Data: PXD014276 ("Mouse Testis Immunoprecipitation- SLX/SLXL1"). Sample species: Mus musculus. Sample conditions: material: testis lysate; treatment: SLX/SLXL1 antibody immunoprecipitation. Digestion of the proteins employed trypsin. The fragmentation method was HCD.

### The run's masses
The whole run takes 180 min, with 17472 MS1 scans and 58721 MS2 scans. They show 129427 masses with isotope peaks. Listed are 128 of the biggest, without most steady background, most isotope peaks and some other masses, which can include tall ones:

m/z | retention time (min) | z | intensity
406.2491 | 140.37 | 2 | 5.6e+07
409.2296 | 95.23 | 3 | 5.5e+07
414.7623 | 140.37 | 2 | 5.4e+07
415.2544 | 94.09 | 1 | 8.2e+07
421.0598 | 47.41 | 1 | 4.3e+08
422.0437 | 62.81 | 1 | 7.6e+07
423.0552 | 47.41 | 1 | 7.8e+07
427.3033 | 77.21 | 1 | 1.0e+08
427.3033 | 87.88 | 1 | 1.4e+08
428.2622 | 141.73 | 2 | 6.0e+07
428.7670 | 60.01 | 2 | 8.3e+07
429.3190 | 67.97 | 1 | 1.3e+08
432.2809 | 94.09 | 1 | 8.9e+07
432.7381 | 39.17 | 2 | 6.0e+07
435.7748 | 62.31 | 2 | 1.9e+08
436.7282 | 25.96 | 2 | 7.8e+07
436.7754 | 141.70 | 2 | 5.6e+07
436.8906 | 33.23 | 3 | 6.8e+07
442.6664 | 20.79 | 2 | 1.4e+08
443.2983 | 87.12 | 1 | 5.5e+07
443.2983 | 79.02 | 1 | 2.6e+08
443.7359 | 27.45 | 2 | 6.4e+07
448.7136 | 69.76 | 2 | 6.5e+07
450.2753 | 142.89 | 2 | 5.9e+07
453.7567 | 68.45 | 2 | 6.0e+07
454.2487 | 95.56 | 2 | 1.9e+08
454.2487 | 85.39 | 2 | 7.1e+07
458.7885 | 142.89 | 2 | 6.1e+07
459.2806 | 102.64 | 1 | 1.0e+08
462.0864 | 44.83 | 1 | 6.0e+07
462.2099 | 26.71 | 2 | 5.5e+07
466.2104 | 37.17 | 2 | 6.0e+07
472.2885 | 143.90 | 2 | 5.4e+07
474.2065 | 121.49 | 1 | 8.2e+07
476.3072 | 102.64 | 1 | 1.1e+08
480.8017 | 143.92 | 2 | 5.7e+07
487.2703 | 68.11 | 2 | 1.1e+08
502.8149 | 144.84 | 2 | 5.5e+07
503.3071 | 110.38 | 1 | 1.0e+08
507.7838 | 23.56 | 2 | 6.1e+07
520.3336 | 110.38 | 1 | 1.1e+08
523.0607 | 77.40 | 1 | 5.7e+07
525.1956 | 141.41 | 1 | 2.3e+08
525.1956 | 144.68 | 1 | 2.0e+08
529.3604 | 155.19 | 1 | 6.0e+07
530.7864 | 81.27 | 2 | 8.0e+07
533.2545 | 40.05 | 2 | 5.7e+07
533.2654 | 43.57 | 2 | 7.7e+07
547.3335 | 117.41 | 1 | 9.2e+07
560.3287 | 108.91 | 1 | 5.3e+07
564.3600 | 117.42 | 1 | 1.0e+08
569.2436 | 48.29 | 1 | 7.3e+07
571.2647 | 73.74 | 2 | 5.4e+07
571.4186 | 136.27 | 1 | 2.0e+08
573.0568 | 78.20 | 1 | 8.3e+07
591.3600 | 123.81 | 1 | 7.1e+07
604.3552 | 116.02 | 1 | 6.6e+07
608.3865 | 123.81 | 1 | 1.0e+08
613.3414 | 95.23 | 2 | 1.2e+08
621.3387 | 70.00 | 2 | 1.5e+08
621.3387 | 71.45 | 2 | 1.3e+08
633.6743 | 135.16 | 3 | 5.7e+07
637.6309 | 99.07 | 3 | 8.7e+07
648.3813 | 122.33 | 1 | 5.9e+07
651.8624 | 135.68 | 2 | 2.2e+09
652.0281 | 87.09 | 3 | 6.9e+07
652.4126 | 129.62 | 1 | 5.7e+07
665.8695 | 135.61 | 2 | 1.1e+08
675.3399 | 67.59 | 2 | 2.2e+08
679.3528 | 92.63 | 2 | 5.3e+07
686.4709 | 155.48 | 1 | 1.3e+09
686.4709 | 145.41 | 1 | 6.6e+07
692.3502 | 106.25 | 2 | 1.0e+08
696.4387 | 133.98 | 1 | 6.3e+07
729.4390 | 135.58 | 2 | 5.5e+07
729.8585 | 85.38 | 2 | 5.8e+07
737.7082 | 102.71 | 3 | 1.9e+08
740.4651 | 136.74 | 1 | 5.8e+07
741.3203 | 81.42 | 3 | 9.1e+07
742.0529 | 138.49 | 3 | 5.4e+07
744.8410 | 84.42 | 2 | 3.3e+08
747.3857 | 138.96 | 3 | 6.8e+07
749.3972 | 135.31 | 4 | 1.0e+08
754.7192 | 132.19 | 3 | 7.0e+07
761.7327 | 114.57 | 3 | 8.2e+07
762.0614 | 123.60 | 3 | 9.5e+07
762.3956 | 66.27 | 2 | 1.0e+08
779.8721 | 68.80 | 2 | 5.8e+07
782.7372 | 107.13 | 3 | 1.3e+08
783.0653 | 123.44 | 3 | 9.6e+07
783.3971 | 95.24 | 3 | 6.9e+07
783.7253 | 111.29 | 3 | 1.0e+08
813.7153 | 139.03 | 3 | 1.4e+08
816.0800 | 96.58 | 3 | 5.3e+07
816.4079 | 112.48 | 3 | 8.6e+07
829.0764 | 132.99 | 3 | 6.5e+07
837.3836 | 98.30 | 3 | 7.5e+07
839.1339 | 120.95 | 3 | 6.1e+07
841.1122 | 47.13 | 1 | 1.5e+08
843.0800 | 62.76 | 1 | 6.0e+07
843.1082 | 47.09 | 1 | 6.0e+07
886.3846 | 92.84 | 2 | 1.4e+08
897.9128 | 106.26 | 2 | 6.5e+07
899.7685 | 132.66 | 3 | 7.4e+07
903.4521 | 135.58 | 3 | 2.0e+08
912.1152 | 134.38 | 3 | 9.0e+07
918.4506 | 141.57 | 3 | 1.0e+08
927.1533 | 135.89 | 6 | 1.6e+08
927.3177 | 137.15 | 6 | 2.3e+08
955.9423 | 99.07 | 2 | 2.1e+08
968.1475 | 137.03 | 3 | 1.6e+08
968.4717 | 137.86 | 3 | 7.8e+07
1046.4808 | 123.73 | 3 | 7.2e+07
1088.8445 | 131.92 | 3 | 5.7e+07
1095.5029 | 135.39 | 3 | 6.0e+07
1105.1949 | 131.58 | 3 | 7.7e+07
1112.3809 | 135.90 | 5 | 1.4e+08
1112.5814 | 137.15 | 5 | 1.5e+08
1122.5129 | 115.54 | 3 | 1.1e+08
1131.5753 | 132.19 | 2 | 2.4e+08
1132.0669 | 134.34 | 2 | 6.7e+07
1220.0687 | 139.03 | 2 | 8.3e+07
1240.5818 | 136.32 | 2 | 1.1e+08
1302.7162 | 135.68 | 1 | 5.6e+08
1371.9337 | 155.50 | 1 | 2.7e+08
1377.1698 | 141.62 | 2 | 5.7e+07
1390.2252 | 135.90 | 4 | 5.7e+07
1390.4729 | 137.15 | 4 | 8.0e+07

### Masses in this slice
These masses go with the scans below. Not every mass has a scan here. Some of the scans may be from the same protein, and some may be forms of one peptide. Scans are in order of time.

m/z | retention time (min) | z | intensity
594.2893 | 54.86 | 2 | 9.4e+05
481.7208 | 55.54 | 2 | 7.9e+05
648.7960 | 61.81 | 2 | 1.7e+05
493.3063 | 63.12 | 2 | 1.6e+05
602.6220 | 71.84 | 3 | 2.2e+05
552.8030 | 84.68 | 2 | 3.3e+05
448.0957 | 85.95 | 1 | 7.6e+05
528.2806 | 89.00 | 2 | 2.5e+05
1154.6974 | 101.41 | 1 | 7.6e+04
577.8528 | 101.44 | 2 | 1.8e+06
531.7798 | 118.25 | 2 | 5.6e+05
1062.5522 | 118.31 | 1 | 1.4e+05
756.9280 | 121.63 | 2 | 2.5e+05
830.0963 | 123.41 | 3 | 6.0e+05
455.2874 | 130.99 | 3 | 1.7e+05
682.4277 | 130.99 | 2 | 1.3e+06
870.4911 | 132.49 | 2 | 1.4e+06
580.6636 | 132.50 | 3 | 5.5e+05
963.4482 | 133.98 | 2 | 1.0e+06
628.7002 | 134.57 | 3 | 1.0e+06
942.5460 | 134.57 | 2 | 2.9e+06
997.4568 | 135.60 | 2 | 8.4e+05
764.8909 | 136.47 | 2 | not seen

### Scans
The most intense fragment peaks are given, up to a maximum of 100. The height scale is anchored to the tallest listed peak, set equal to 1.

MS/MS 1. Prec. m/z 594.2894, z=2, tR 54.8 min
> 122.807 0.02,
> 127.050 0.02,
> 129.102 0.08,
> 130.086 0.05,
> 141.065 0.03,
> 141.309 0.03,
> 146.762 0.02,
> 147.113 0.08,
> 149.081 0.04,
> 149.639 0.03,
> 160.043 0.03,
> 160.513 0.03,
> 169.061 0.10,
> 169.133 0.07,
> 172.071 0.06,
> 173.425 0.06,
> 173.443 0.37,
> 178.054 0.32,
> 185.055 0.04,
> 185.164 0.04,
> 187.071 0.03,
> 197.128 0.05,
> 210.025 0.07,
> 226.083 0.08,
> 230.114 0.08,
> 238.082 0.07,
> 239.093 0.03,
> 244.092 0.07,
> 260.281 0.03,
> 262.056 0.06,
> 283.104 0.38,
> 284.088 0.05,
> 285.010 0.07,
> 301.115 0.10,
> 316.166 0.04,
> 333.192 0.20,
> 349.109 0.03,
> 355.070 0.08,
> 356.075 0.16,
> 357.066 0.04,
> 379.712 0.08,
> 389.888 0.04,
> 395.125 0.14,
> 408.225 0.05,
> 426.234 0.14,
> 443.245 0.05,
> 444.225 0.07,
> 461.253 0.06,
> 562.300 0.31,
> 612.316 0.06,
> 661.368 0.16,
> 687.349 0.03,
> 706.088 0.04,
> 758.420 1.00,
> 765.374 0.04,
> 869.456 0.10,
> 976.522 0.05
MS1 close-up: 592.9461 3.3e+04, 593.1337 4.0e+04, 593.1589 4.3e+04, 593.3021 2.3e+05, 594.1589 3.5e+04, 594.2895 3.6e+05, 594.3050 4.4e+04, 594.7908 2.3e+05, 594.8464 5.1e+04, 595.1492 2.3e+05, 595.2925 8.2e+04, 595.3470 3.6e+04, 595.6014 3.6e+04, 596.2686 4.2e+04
Fragment matches:
- y1 +K, 147.113
- y2 +W, 333.192
- y3 +Q, 461.253
- y4 +T, 562.300
- y5 +V, 661.368
- y6 +P, 758.420
- y6++, 379.712
- b2 +EG, 187.071
- b3 +N, 301.115
- y1-H2O, 129.102
- y1-NH3, 130.086
- y2-NH3, 316.166
- y3-NH3, 444.225
- y7-H2O, 869.456
- b2-H2O, 169.061
- b3-H2O, 283.104
- b3-NH3, 284.088
- internal PV-CO, 169.133
- internal GN, 172.071
- internal PV, 197.128
- internal NE-H2O, 226.083
- internal TQ, 230.114
- internal NE, 244.092
- internal PVTQ, 426.234
- internal PVTQW, 612.316
Proposed peptides:
* EGNEPVTQWK	very high, 99%

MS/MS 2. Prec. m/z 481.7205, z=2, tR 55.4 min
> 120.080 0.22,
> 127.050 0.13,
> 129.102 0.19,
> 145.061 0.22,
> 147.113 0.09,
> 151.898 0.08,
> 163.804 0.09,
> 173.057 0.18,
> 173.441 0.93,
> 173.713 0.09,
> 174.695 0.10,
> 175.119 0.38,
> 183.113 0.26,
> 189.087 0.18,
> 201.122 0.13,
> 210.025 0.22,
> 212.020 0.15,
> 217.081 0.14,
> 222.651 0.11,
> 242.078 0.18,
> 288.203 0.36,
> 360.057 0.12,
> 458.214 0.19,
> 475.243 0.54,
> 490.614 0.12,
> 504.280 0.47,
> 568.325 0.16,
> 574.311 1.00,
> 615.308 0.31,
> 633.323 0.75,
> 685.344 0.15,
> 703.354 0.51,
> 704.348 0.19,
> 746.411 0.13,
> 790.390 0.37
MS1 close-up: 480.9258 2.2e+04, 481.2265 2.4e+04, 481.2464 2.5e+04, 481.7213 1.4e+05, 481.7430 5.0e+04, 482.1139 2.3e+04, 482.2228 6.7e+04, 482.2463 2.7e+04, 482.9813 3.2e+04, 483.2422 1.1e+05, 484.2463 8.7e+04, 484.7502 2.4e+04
Fragment matches:
- y1 +R, 175.119
- y3 +NW, 475.243
- y4 +V, 574.311
- y5 +E, 703.354
- y6 +S, 790.390
- b2 +DG, 173.057
- y3-NH3, 458.214
- y5-H2O, 685.344
- b3-H2O, 242.078
- a2, 145.061
Proposed peptides:
* DGSEVNWR	very high, 99%

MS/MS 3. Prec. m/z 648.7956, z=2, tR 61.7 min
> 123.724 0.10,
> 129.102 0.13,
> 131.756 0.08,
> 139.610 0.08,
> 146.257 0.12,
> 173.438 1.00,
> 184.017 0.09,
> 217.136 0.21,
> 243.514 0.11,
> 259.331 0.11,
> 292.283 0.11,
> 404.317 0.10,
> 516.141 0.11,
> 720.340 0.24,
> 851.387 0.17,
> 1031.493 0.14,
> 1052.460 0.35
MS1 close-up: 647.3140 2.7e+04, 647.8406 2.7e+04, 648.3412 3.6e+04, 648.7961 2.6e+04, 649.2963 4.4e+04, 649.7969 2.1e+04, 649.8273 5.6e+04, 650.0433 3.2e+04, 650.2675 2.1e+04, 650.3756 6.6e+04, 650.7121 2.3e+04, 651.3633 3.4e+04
Fragment matches:
- y6, 720.340
- y7 +M, 851.387
- y9 +NS, 1052.460
- a2, 217.136
Proposed peptides:
* MLNSMGYNPNR	high, 90%

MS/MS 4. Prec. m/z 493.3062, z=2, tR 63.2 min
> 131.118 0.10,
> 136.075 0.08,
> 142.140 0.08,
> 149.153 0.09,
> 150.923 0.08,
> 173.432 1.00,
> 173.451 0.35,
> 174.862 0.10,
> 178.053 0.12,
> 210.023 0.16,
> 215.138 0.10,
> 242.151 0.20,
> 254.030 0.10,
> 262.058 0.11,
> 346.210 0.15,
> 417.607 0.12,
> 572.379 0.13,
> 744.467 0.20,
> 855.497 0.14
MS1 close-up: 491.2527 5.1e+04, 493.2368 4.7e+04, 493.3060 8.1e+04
Fragment matches:
- y3 +AQK, 346.210
- y5 +LL, 572.379
- y7 +AT, 744.467
- b2 +LQ, 242.151
- y8-NH3, 855.497
Proposed peptides:
* LQATLLAQK	high, 90%

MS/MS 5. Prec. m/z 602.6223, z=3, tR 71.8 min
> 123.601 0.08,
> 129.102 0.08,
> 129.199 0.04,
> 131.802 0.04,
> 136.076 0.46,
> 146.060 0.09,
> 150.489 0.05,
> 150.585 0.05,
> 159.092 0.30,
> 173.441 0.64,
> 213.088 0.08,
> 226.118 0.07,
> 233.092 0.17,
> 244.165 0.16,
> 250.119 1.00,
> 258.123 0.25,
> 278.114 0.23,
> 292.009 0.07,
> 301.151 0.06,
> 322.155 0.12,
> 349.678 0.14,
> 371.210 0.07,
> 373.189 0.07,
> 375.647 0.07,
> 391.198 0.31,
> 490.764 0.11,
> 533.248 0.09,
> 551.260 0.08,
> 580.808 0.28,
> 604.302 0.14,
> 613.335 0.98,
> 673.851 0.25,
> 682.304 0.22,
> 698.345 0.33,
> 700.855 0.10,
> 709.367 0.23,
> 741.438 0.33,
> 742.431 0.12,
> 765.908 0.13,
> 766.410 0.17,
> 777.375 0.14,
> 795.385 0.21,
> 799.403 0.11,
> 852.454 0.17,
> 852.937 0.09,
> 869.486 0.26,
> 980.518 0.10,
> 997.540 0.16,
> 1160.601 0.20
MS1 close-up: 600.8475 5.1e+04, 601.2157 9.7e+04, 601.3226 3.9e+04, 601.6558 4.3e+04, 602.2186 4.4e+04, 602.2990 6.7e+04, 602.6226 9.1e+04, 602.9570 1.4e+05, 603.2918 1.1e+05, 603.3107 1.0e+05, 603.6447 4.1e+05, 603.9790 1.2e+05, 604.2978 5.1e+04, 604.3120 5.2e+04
Fragment matches:
- y5++, 301.151
- y6 +P, 698.345
- y6++, 349.678
- y7 +T, 799.403
- b5, 551.260
- b6 +M, 682.304
- b7 +I, 795.385
- y7-H2O++, 391.198
- b5-H2O, 533.248
- b7-H2O, 777.375
Proposed peptides:
* EGNLHMIPDTPPAEER	high, 90%

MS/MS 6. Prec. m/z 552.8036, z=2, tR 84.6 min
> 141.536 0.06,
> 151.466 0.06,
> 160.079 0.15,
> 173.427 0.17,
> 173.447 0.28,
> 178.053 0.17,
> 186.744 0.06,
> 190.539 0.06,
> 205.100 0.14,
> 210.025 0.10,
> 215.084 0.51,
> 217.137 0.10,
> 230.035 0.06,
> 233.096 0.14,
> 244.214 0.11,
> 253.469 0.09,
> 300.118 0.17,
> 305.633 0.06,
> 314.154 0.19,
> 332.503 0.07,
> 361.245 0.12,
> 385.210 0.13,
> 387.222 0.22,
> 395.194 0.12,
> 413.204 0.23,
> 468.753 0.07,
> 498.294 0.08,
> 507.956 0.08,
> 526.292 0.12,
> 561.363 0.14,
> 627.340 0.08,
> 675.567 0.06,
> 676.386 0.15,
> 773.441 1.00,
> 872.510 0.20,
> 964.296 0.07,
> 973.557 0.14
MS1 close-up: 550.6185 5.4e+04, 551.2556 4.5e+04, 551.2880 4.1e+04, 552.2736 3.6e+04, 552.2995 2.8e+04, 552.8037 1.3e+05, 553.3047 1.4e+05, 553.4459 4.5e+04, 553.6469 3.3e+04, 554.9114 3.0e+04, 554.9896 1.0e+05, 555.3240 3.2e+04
Fragment matches:
- y3 +ITK, 361.245
- y5 +SI, 561.363
- y6 +D, 676.386
- y7 +P, 773.441
- y7++, 387.222
- y8 +V, 872.510
- y9 +T, 973.557
- b2 +MT, 233.096
- b2-H2O, 215.084
- b3-H2O, 314.154
- a2, 205.100
- internal PDS, 300.118
- internal TVPD, 413.204
- internal PDSII, 526.292
- internal PDSIIT, 627.340
Proposed peptides:
* MTVPDSIITK	very high, 99%

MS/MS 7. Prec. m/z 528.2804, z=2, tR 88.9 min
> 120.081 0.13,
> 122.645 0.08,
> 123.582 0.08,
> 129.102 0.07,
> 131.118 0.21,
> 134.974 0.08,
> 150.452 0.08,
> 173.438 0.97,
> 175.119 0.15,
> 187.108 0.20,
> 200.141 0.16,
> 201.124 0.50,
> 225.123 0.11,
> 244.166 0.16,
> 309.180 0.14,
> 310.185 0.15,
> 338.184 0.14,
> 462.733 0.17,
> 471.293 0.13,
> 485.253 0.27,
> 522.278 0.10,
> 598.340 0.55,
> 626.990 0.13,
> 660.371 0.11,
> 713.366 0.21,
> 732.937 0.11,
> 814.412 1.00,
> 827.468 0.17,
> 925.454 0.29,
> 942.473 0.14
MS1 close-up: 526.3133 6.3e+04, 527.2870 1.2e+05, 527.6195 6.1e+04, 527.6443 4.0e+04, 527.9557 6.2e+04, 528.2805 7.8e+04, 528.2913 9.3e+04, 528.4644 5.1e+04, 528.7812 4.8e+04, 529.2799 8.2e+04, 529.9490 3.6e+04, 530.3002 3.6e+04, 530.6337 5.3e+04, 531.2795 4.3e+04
Fragment matches:
- y1 +R, 175.119
- y2 +Y, 338.184
- y3 +F, 485.253
- y4 +L, 598.340
- y5 +D, 713.366
- y6 +T, 814.412
- y7 +Q, 942.473
- y7-NH3, 925.454
- y7-H2O++, 462.733
- b2-NH3, 225.123
- F immonium, 120.081
Proposed peptides:
* LQTDLFYR	very high, 99%

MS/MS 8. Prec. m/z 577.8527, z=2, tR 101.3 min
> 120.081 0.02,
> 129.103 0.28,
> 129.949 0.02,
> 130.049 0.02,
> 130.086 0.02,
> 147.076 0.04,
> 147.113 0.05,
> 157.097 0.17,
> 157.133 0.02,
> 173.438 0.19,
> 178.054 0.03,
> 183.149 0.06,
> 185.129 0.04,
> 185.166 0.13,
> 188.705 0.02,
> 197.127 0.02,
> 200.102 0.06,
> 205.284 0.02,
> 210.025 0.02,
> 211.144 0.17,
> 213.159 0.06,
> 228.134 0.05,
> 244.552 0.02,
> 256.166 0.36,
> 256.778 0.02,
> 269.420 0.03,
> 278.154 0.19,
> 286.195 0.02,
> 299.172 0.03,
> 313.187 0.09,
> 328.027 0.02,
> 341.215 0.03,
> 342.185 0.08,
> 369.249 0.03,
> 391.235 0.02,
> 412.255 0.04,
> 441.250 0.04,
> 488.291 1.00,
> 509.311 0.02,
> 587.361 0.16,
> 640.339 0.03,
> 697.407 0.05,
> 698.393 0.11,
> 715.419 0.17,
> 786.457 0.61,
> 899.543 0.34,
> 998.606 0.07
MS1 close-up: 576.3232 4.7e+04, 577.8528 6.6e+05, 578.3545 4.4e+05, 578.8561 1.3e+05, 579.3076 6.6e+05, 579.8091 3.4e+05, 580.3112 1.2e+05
Fragment matches:
- y1 +K, 147.113
- y2 +M, 278.154
- y3 +I, 391.235
- y4 +P, 488.291
- y5 +V, 587.361
- y6 +Q, 715.419
- y7 +A, 786.457
- y8 +L, 899.543
- y9 +V, 998.606
- b2 +GV, 157.097
- b3 +V, 256.166
- b4 +L, 369.249
- y1-NH3, 130.086
- y6-NH3, 698.393
- a2, 129.103
- internal LA-CO, 157.133
- internal PI-CO, 183.149
- internal LA, 185.129
- internal VL-CO, 185.166
- internal VP, 197.127
- internal AQ, 200.102
- internal PI, 211.144
- internal VL, 213.159
- internal QV, 228.134
- internal AQV, 299.172
- internal LAQ, 313.187
- internal PIM, 342.185
- internal VLAQ, 412.255
- internal VPIM, 441.250
Proposed peptides:
* GVVLAQVPIMK	very high, 99%

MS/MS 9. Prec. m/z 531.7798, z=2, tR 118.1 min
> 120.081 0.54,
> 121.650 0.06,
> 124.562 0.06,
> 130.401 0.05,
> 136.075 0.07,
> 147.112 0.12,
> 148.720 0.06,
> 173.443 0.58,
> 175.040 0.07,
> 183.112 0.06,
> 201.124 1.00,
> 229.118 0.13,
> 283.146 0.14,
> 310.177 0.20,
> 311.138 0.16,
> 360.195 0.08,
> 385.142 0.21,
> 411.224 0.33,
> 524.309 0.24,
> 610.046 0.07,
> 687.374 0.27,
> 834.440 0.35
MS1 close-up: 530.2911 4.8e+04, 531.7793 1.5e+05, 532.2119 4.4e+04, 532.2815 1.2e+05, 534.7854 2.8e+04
Fragment matches:
- y1 +K, 147.112
- y2 +Y, 310.177
- y3 +T, 411.224
- y4 +I, 524.309
- y5 +Y, 687.374
- y6 +F, 834.440
- b2 +DL, 229.118
- a2, 201.124
- internal FY-CO, 283.146
- internal FY, 311.138
- F immonium, 120.081
- Y immonium, 136.075
Proposed peptides:
* DLFYITYK	very high, 99%

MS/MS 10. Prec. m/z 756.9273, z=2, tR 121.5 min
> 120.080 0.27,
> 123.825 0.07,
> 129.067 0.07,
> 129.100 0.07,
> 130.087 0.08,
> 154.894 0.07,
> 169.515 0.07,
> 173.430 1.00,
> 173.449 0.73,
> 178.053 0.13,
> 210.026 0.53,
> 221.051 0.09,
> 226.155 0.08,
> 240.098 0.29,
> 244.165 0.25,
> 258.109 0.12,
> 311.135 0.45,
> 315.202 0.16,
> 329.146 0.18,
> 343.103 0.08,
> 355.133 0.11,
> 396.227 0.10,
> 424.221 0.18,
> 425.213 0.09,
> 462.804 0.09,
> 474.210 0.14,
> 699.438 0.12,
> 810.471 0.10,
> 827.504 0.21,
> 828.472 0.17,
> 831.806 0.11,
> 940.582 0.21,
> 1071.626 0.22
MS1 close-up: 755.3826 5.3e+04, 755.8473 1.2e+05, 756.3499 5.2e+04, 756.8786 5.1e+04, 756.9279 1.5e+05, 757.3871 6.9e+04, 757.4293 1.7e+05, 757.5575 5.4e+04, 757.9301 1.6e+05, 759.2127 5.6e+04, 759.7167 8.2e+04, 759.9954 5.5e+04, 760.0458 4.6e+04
Fragment matches:
- y2 +PK, 244.165
- y3 +A, 315.202
- y7, 699.438
- y8 +Q, 827.504
- y9 +I, 940.582
- y10 +M, 1071.626
- b2 +EQ, 258.109
- b3 +A, 329.146
- y1-NH3, 130.087
- y2-H2O, 226.155
- y8-NH3, 810.471
- b2-H2O, 240.098
- b3-H2O, 311.135
- b4-H2O, 424.221
Proposed peptides:
* EQALMIQTLGLAPK	very high, 99%

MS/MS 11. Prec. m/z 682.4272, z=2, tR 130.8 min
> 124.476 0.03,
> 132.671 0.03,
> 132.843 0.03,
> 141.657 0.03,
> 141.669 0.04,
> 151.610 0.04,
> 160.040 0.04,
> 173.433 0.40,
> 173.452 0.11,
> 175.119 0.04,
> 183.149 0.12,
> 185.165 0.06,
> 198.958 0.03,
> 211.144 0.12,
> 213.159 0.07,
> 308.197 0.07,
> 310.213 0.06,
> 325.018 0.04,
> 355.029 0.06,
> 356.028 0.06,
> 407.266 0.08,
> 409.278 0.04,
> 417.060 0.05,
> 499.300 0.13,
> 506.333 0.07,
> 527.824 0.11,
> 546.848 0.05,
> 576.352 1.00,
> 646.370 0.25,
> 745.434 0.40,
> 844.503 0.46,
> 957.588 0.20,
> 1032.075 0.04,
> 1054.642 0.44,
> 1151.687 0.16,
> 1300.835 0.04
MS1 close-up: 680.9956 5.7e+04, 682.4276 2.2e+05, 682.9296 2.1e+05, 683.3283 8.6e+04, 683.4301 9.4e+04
Fragment matches:
- y1 +R, 175.119
- y4 +PQV, 499.300
- y5 +F, 646.370
- y6 +V, 745.434
- y7 +V, 844.503
- y8 +I, 957.588
- y9 +P, 1054.642
- y9++, 527.824
- y10 +P, 1151.687
- y10++, 576.352
- b2 +VL, 213.159
- b3 +P, 310.213
- b4 +P, 407.266
- a2, 185.165
- internal LP-CO, 183.149
- internal LP, 211.144
- internal LPP, 308.197
- internal PIVV, 409.278
- internal PPIVV, 506.333
Proposed peptides:
* VLPPIVVFPQVR	very high, 99%

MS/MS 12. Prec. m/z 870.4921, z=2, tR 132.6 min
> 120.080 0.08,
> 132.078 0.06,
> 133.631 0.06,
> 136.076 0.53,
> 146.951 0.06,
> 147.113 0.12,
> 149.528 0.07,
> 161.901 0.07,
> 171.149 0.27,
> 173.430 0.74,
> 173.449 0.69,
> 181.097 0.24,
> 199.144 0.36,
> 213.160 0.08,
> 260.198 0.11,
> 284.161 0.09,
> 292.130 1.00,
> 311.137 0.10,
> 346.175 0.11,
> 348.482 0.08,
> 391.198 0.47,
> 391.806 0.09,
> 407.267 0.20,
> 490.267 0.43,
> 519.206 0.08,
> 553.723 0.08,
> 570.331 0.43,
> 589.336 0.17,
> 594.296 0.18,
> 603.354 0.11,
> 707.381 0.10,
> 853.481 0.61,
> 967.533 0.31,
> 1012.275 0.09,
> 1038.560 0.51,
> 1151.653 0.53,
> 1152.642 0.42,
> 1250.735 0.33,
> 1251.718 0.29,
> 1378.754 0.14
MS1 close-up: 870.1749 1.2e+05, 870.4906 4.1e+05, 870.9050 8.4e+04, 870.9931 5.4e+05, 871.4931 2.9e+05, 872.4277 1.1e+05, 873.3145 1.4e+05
Fragment matches:
- y1 +K, 147.113
- y2 +I, 260.198
- y3 +F, 407.267
- y4 +Y, 570.331
- y7 +PSV, 853.481
- y8 +N, 967.533
- y9 +A, 1038.560
- y10 +L, 1151.653
- y11 +V, 1250.735
- y12 +Q, 1378.754
- b2 +VV, 199.144
- b4 +YQ, 490.267
- b5 +V, 589.336
- b11-H2O, 1152.642
- a2, 171.149
- internal VL, 213.160
- internal PSV, 284.161
- internal YQ, 292.130
- internal VYQ, 391.198
- internal PSVYF, 594.296
- internal PSVYFI, 707.381
- F immonium, 120.080
- Y immonium, 136.076
Proposed peptides:
* VVYQVLANPSVYFIK	very high, 99%

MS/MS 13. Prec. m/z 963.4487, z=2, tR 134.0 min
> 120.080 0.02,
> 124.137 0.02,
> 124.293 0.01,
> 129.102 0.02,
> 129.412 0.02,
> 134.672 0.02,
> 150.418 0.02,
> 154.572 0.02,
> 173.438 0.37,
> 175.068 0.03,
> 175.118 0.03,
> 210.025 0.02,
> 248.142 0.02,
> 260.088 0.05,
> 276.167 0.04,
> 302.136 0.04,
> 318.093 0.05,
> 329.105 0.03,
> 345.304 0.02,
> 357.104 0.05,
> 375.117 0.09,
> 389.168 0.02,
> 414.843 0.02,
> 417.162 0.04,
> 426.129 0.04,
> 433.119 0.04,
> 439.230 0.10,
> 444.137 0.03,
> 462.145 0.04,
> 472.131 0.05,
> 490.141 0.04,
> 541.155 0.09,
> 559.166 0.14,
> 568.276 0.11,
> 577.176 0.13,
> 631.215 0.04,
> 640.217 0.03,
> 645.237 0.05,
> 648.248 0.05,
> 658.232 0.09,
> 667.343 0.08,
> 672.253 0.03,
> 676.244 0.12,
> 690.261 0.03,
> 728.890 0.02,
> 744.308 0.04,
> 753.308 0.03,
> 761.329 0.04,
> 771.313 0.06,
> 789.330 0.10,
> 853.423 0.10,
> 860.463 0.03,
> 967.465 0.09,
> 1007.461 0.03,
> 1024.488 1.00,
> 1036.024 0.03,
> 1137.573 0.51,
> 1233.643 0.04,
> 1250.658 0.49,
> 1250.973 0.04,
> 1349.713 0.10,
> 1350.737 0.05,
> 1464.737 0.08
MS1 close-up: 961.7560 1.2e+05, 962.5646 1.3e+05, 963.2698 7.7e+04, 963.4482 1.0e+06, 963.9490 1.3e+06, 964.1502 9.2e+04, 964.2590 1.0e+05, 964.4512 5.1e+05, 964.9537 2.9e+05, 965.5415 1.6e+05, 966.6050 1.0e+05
Fragment matches:
- y1 +R, 175.118
- y2 +T, 276.167
- y3 +Y, 439.230
- y4 +E, 568.276
- y5 +V, 667.343
- y6 +W, 853.423
- y7 +N, 967.465
- y8 +G, 1024.488
- y9 +I, 1137.573
- y10 +L, 1250.658
- y11 +V, 1349.713
- y12 +D, 1464.737
- b3 +SGD, 260.088
- b4 +D, 375.117
- b5 +S, 462.145
- b6 +D, 577.176
- b7 +V, 676.244
- b8 +L, 789.330
- y8-NH3, 1007.461
- y10-NH3, 1233.643
- b4-H2O, 357.104
- b5-H2O, 444.137
- b6-H2O, 559.166
- b7-H2O, 658.232
- b8-H2O, 771.313
- a7, 648.248
- a8, 761.329
- internal SDV, 302.136
- internal DDS, 318.093
- internal DSDV, 417.162
- internal DDSD, 433.119
Proposed peptides:
* SGDDSDVLIGNWVEYTR	very high, 99%

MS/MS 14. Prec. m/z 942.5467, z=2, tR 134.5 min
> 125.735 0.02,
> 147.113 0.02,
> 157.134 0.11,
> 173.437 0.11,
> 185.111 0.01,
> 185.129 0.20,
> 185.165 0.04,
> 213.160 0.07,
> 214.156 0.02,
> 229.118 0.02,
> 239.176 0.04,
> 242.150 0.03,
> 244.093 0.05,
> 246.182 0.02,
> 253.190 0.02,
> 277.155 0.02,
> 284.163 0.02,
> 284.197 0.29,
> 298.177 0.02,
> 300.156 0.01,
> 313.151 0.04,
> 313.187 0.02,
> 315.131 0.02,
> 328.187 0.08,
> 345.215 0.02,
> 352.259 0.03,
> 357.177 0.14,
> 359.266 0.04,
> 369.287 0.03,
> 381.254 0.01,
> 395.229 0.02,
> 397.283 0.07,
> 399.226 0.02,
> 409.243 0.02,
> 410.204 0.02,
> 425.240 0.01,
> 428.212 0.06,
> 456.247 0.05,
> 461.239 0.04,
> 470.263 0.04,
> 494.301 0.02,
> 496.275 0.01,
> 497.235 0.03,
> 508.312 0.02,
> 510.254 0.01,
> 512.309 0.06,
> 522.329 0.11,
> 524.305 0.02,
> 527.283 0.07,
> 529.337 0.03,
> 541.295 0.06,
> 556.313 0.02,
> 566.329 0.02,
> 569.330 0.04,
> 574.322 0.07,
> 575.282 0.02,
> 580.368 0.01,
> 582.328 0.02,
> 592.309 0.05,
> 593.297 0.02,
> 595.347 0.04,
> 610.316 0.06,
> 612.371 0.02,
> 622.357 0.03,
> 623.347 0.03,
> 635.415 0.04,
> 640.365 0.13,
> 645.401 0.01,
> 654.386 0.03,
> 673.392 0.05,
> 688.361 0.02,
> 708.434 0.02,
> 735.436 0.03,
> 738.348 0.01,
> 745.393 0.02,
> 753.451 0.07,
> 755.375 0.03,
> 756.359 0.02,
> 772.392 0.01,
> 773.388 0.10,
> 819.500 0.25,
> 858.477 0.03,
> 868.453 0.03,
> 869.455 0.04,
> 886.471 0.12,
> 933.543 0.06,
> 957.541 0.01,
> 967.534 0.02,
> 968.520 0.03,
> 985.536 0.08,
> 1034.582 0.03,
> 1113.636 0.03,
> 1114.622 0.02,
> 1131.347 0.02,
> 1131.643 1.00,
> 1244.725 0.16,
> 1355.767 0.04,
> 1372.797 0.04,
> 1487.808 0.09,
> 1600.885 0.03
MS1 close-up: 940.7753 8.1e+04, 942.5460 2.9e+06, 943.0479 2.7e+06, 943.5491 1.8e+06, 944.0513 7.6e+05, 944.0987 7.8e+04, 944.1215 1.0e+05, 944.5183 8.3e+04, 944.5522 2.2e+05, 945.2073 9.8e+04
Fragment matches:
- y1 +K, 147.113
- y2 +V, 246.182
- y3 +L, 359.266
- y4 +Y, 522.329
- y5 +L, 635.415
- y7 +PS, 819.500
- y8 +N, 933.543
- y9 +T, 1034.582
- y10 +P, 1131.643
- y10++, 566.329
- y11 +L, 1244.725
- y12 +Q, 1372.797
- y13 +D, 1487.808
- y14 +L, 1600.885
- b2 +AI, 185.129
- b3 +V, 284.197
- b4 +L, 397.283
- b5 +D, 512.309
- b6 +Q, 640.365
- b7 +L, 753.451
- y10-H2O, 1113.636
- y10-NH3, 1114.622
- y12-NH3, 1355.767
- b5-H2O, 494.301
- b6-H2O, 622.357
- b6-NH3, 623.347
- b7-H2O, 735.436
- a2, 157.134
- a4, 369.287
- a6, 612.371
- internal IV-CO, 185.165
- internal IV, 213.160
- internal QL-CO, 214.156
- internal LD, 229.118
- internal QL, 242.150
- internal DQ, 244.093
- internal LY, 277.155
- internal PSL, 298.177
- internal PTN, 313.151
- internal VLD, 328.187
- internal LDQ, 357.177
- internal PTNP, 410.204
- internal VLDQ, 456.247
- internal PSLY, 461.239
- internal LDQL, 470.263
- internal PTNPS, 497.235
- internal PSLYL, 574.322
- internal PTNPSL, 610.316
- internal PSLYLV, 673.392
Proposed peptides:
* AIVLDQLPTNPSLYLVK	very high, 99%

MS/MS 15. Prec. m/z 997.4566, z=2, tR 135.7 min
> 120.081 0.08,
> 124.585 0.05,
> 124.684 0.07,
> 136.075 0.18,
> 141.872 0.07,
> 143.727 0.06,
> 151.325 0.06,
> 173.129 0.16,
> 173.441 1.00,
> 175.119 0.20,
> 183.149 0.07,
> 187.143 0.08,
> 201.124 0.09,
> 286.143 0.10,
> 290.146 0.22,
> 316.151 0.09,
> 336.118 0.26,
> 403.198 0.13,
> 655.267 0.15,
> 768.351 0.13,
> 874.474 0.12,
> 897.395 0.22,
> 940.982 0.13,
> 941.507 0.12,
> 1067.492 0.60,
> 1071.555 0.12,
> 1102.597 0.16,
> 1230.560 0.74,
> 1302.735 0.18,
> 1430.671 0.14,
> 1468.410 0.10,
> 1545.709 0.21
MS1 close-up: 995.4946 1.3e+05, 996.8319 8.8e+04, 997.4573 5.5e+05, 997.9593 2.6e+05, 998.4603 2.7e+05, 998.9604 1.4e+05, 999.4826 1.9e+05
Fragment matches:
- y1 +R, 175.119
- y2 +D, 290.146
- y5 +YSD, 655.267
- y6 +L, 768.351
- y7 +E, 897.395
- y9 +GL, 1067.492
- y10 +Y, 1230.560
- y12 +SI, 1430.671
- y13 +D, 1545.709
- b3 +YDG, 336.118
- internal SI-CO, 173.129
- internal SI, 201.124
- internal IDS, 316.151
- Y immonium, 136.075
Proposed peptides:
* YDGIDSIYGLELYSDDR	very high, 99%

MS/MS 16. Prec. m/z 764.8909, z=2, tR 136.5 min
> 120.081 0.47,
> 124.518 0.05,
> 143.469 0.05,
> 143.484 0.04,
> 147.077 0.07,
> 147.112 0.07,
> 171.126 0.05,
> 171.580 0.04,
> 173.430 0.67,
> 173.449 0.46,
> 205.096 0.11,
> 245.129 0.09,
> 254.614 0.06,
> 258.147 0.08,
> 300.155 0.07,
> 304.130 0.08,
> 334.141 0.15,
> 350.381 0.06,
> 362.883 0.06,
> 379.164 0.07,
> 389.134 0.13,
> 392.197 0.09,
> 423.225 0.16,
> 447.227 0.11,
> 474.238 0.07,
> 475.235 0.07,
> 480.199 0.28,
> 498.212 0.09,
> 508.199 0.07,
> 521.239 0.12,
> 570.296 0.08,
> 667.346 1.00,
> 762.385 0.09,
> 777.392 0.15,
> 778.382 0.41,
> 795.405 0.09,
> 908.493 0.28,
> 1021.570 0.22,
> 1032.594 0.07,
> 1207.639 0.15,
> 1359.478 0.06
Fragment matches:
- y1 +K, 147.112
- y3 +FE, 423.225
- y4 +F, 570.296
- y5 +P, 667.346
- y6 +Q, 795.405
- y7 +I, 908.493
- y8 +L, 1021.570
- y10 +GE, 1207.639
- b4, 379.164
- b5 +E, 508.199
- y2-H2O, 258.147
- y6-H2O, 777.392
- y6-NH3, 778.382
- b3-H2O, 304.130
- a2, 147.077
- internal FG, 205.096
- internal PF, 245.129
- internal GEL, 300.155
- internal FGE, 334.141
- internal PFF, 392.197
- internal FGEL, 447.227
- internal PFFE, 521.239
- F immonium, 120.081
Proposed peptides:
* SSFGELIQPFFEK	very high, 99%

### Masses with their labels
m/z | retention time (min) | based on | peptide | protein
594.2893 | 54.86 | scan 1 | EGNEPVTQWK | Ssty1
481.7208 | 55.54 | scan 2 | DGSEVNWR | Ssty1
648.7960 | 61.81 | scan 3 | MLNSMGYNPNR | Ak8
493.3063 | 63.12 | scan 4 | LQATLLAQK | Ak8
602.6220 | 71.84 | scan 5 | EGNLHMIPDTPPAEER | Ssty1
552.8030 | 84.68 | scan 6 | MTVPDSIITK | Ak8
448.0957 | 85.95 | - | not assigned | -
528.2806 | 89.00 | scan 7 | LQTDLFYR | Ak8
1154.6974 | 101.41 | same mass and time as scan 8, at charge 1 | GVVLAQVPIMK | Ssty1
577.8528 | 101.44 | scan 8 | GVVLAQVPIMK | Ssty1
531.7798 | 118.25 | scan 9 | DLFYITYK | Ssty1
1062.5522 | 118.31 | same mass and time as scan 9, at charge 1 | DLFYITYK | Ssty1
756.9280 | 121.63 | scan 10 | EQALMIQTLGLAPK | Ak8
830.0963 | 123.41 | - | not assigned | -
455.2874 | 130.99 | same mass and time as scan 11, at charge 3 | VLPPIVVFPQVR | Ssty1
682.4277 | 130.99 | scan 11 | VLPPIVVFPQVR | Ssty1
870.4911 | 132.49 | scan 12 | VVYQVLANPSVYFIK | Ssty1
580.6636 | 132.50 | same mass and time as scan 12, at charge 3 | VVYQVLANPSVYFIK | Ssty1
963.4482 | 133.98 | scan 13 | SGDDSDVLIGNWVEYTR | Ssty1
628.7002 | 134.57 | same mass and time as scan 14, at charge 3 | AIVLDQLPTNPSLYLVK | a variant or close relative of Ssty1
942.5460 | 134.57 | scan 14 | AIVLDQLPTNPSLYLVK | a variant or close relative of Ssty1
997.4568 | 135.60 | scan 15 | YDGIDSIYGLELYSDDR | a variant or close relative of Ssty1
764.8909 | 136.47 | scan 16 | SSFGELIQPFFEK | Ak8

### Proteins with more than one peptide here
- Scans 1, 2, 5, 8, 9, 11, 12, 13, 14 and 15: 10 peptides of Y-linked testis-specific protein 1 (Ssty1, P13675) or of its close relatives.
- Scans 3, 4, 6, 7, 10 and 16: 6 peptides of Adenylate kinase 8 (Ak8, Q32M07). These scans cover residues 146-159, 283-291, 311-323, 325-334, 364-374 and 431-438 of its 479 residues.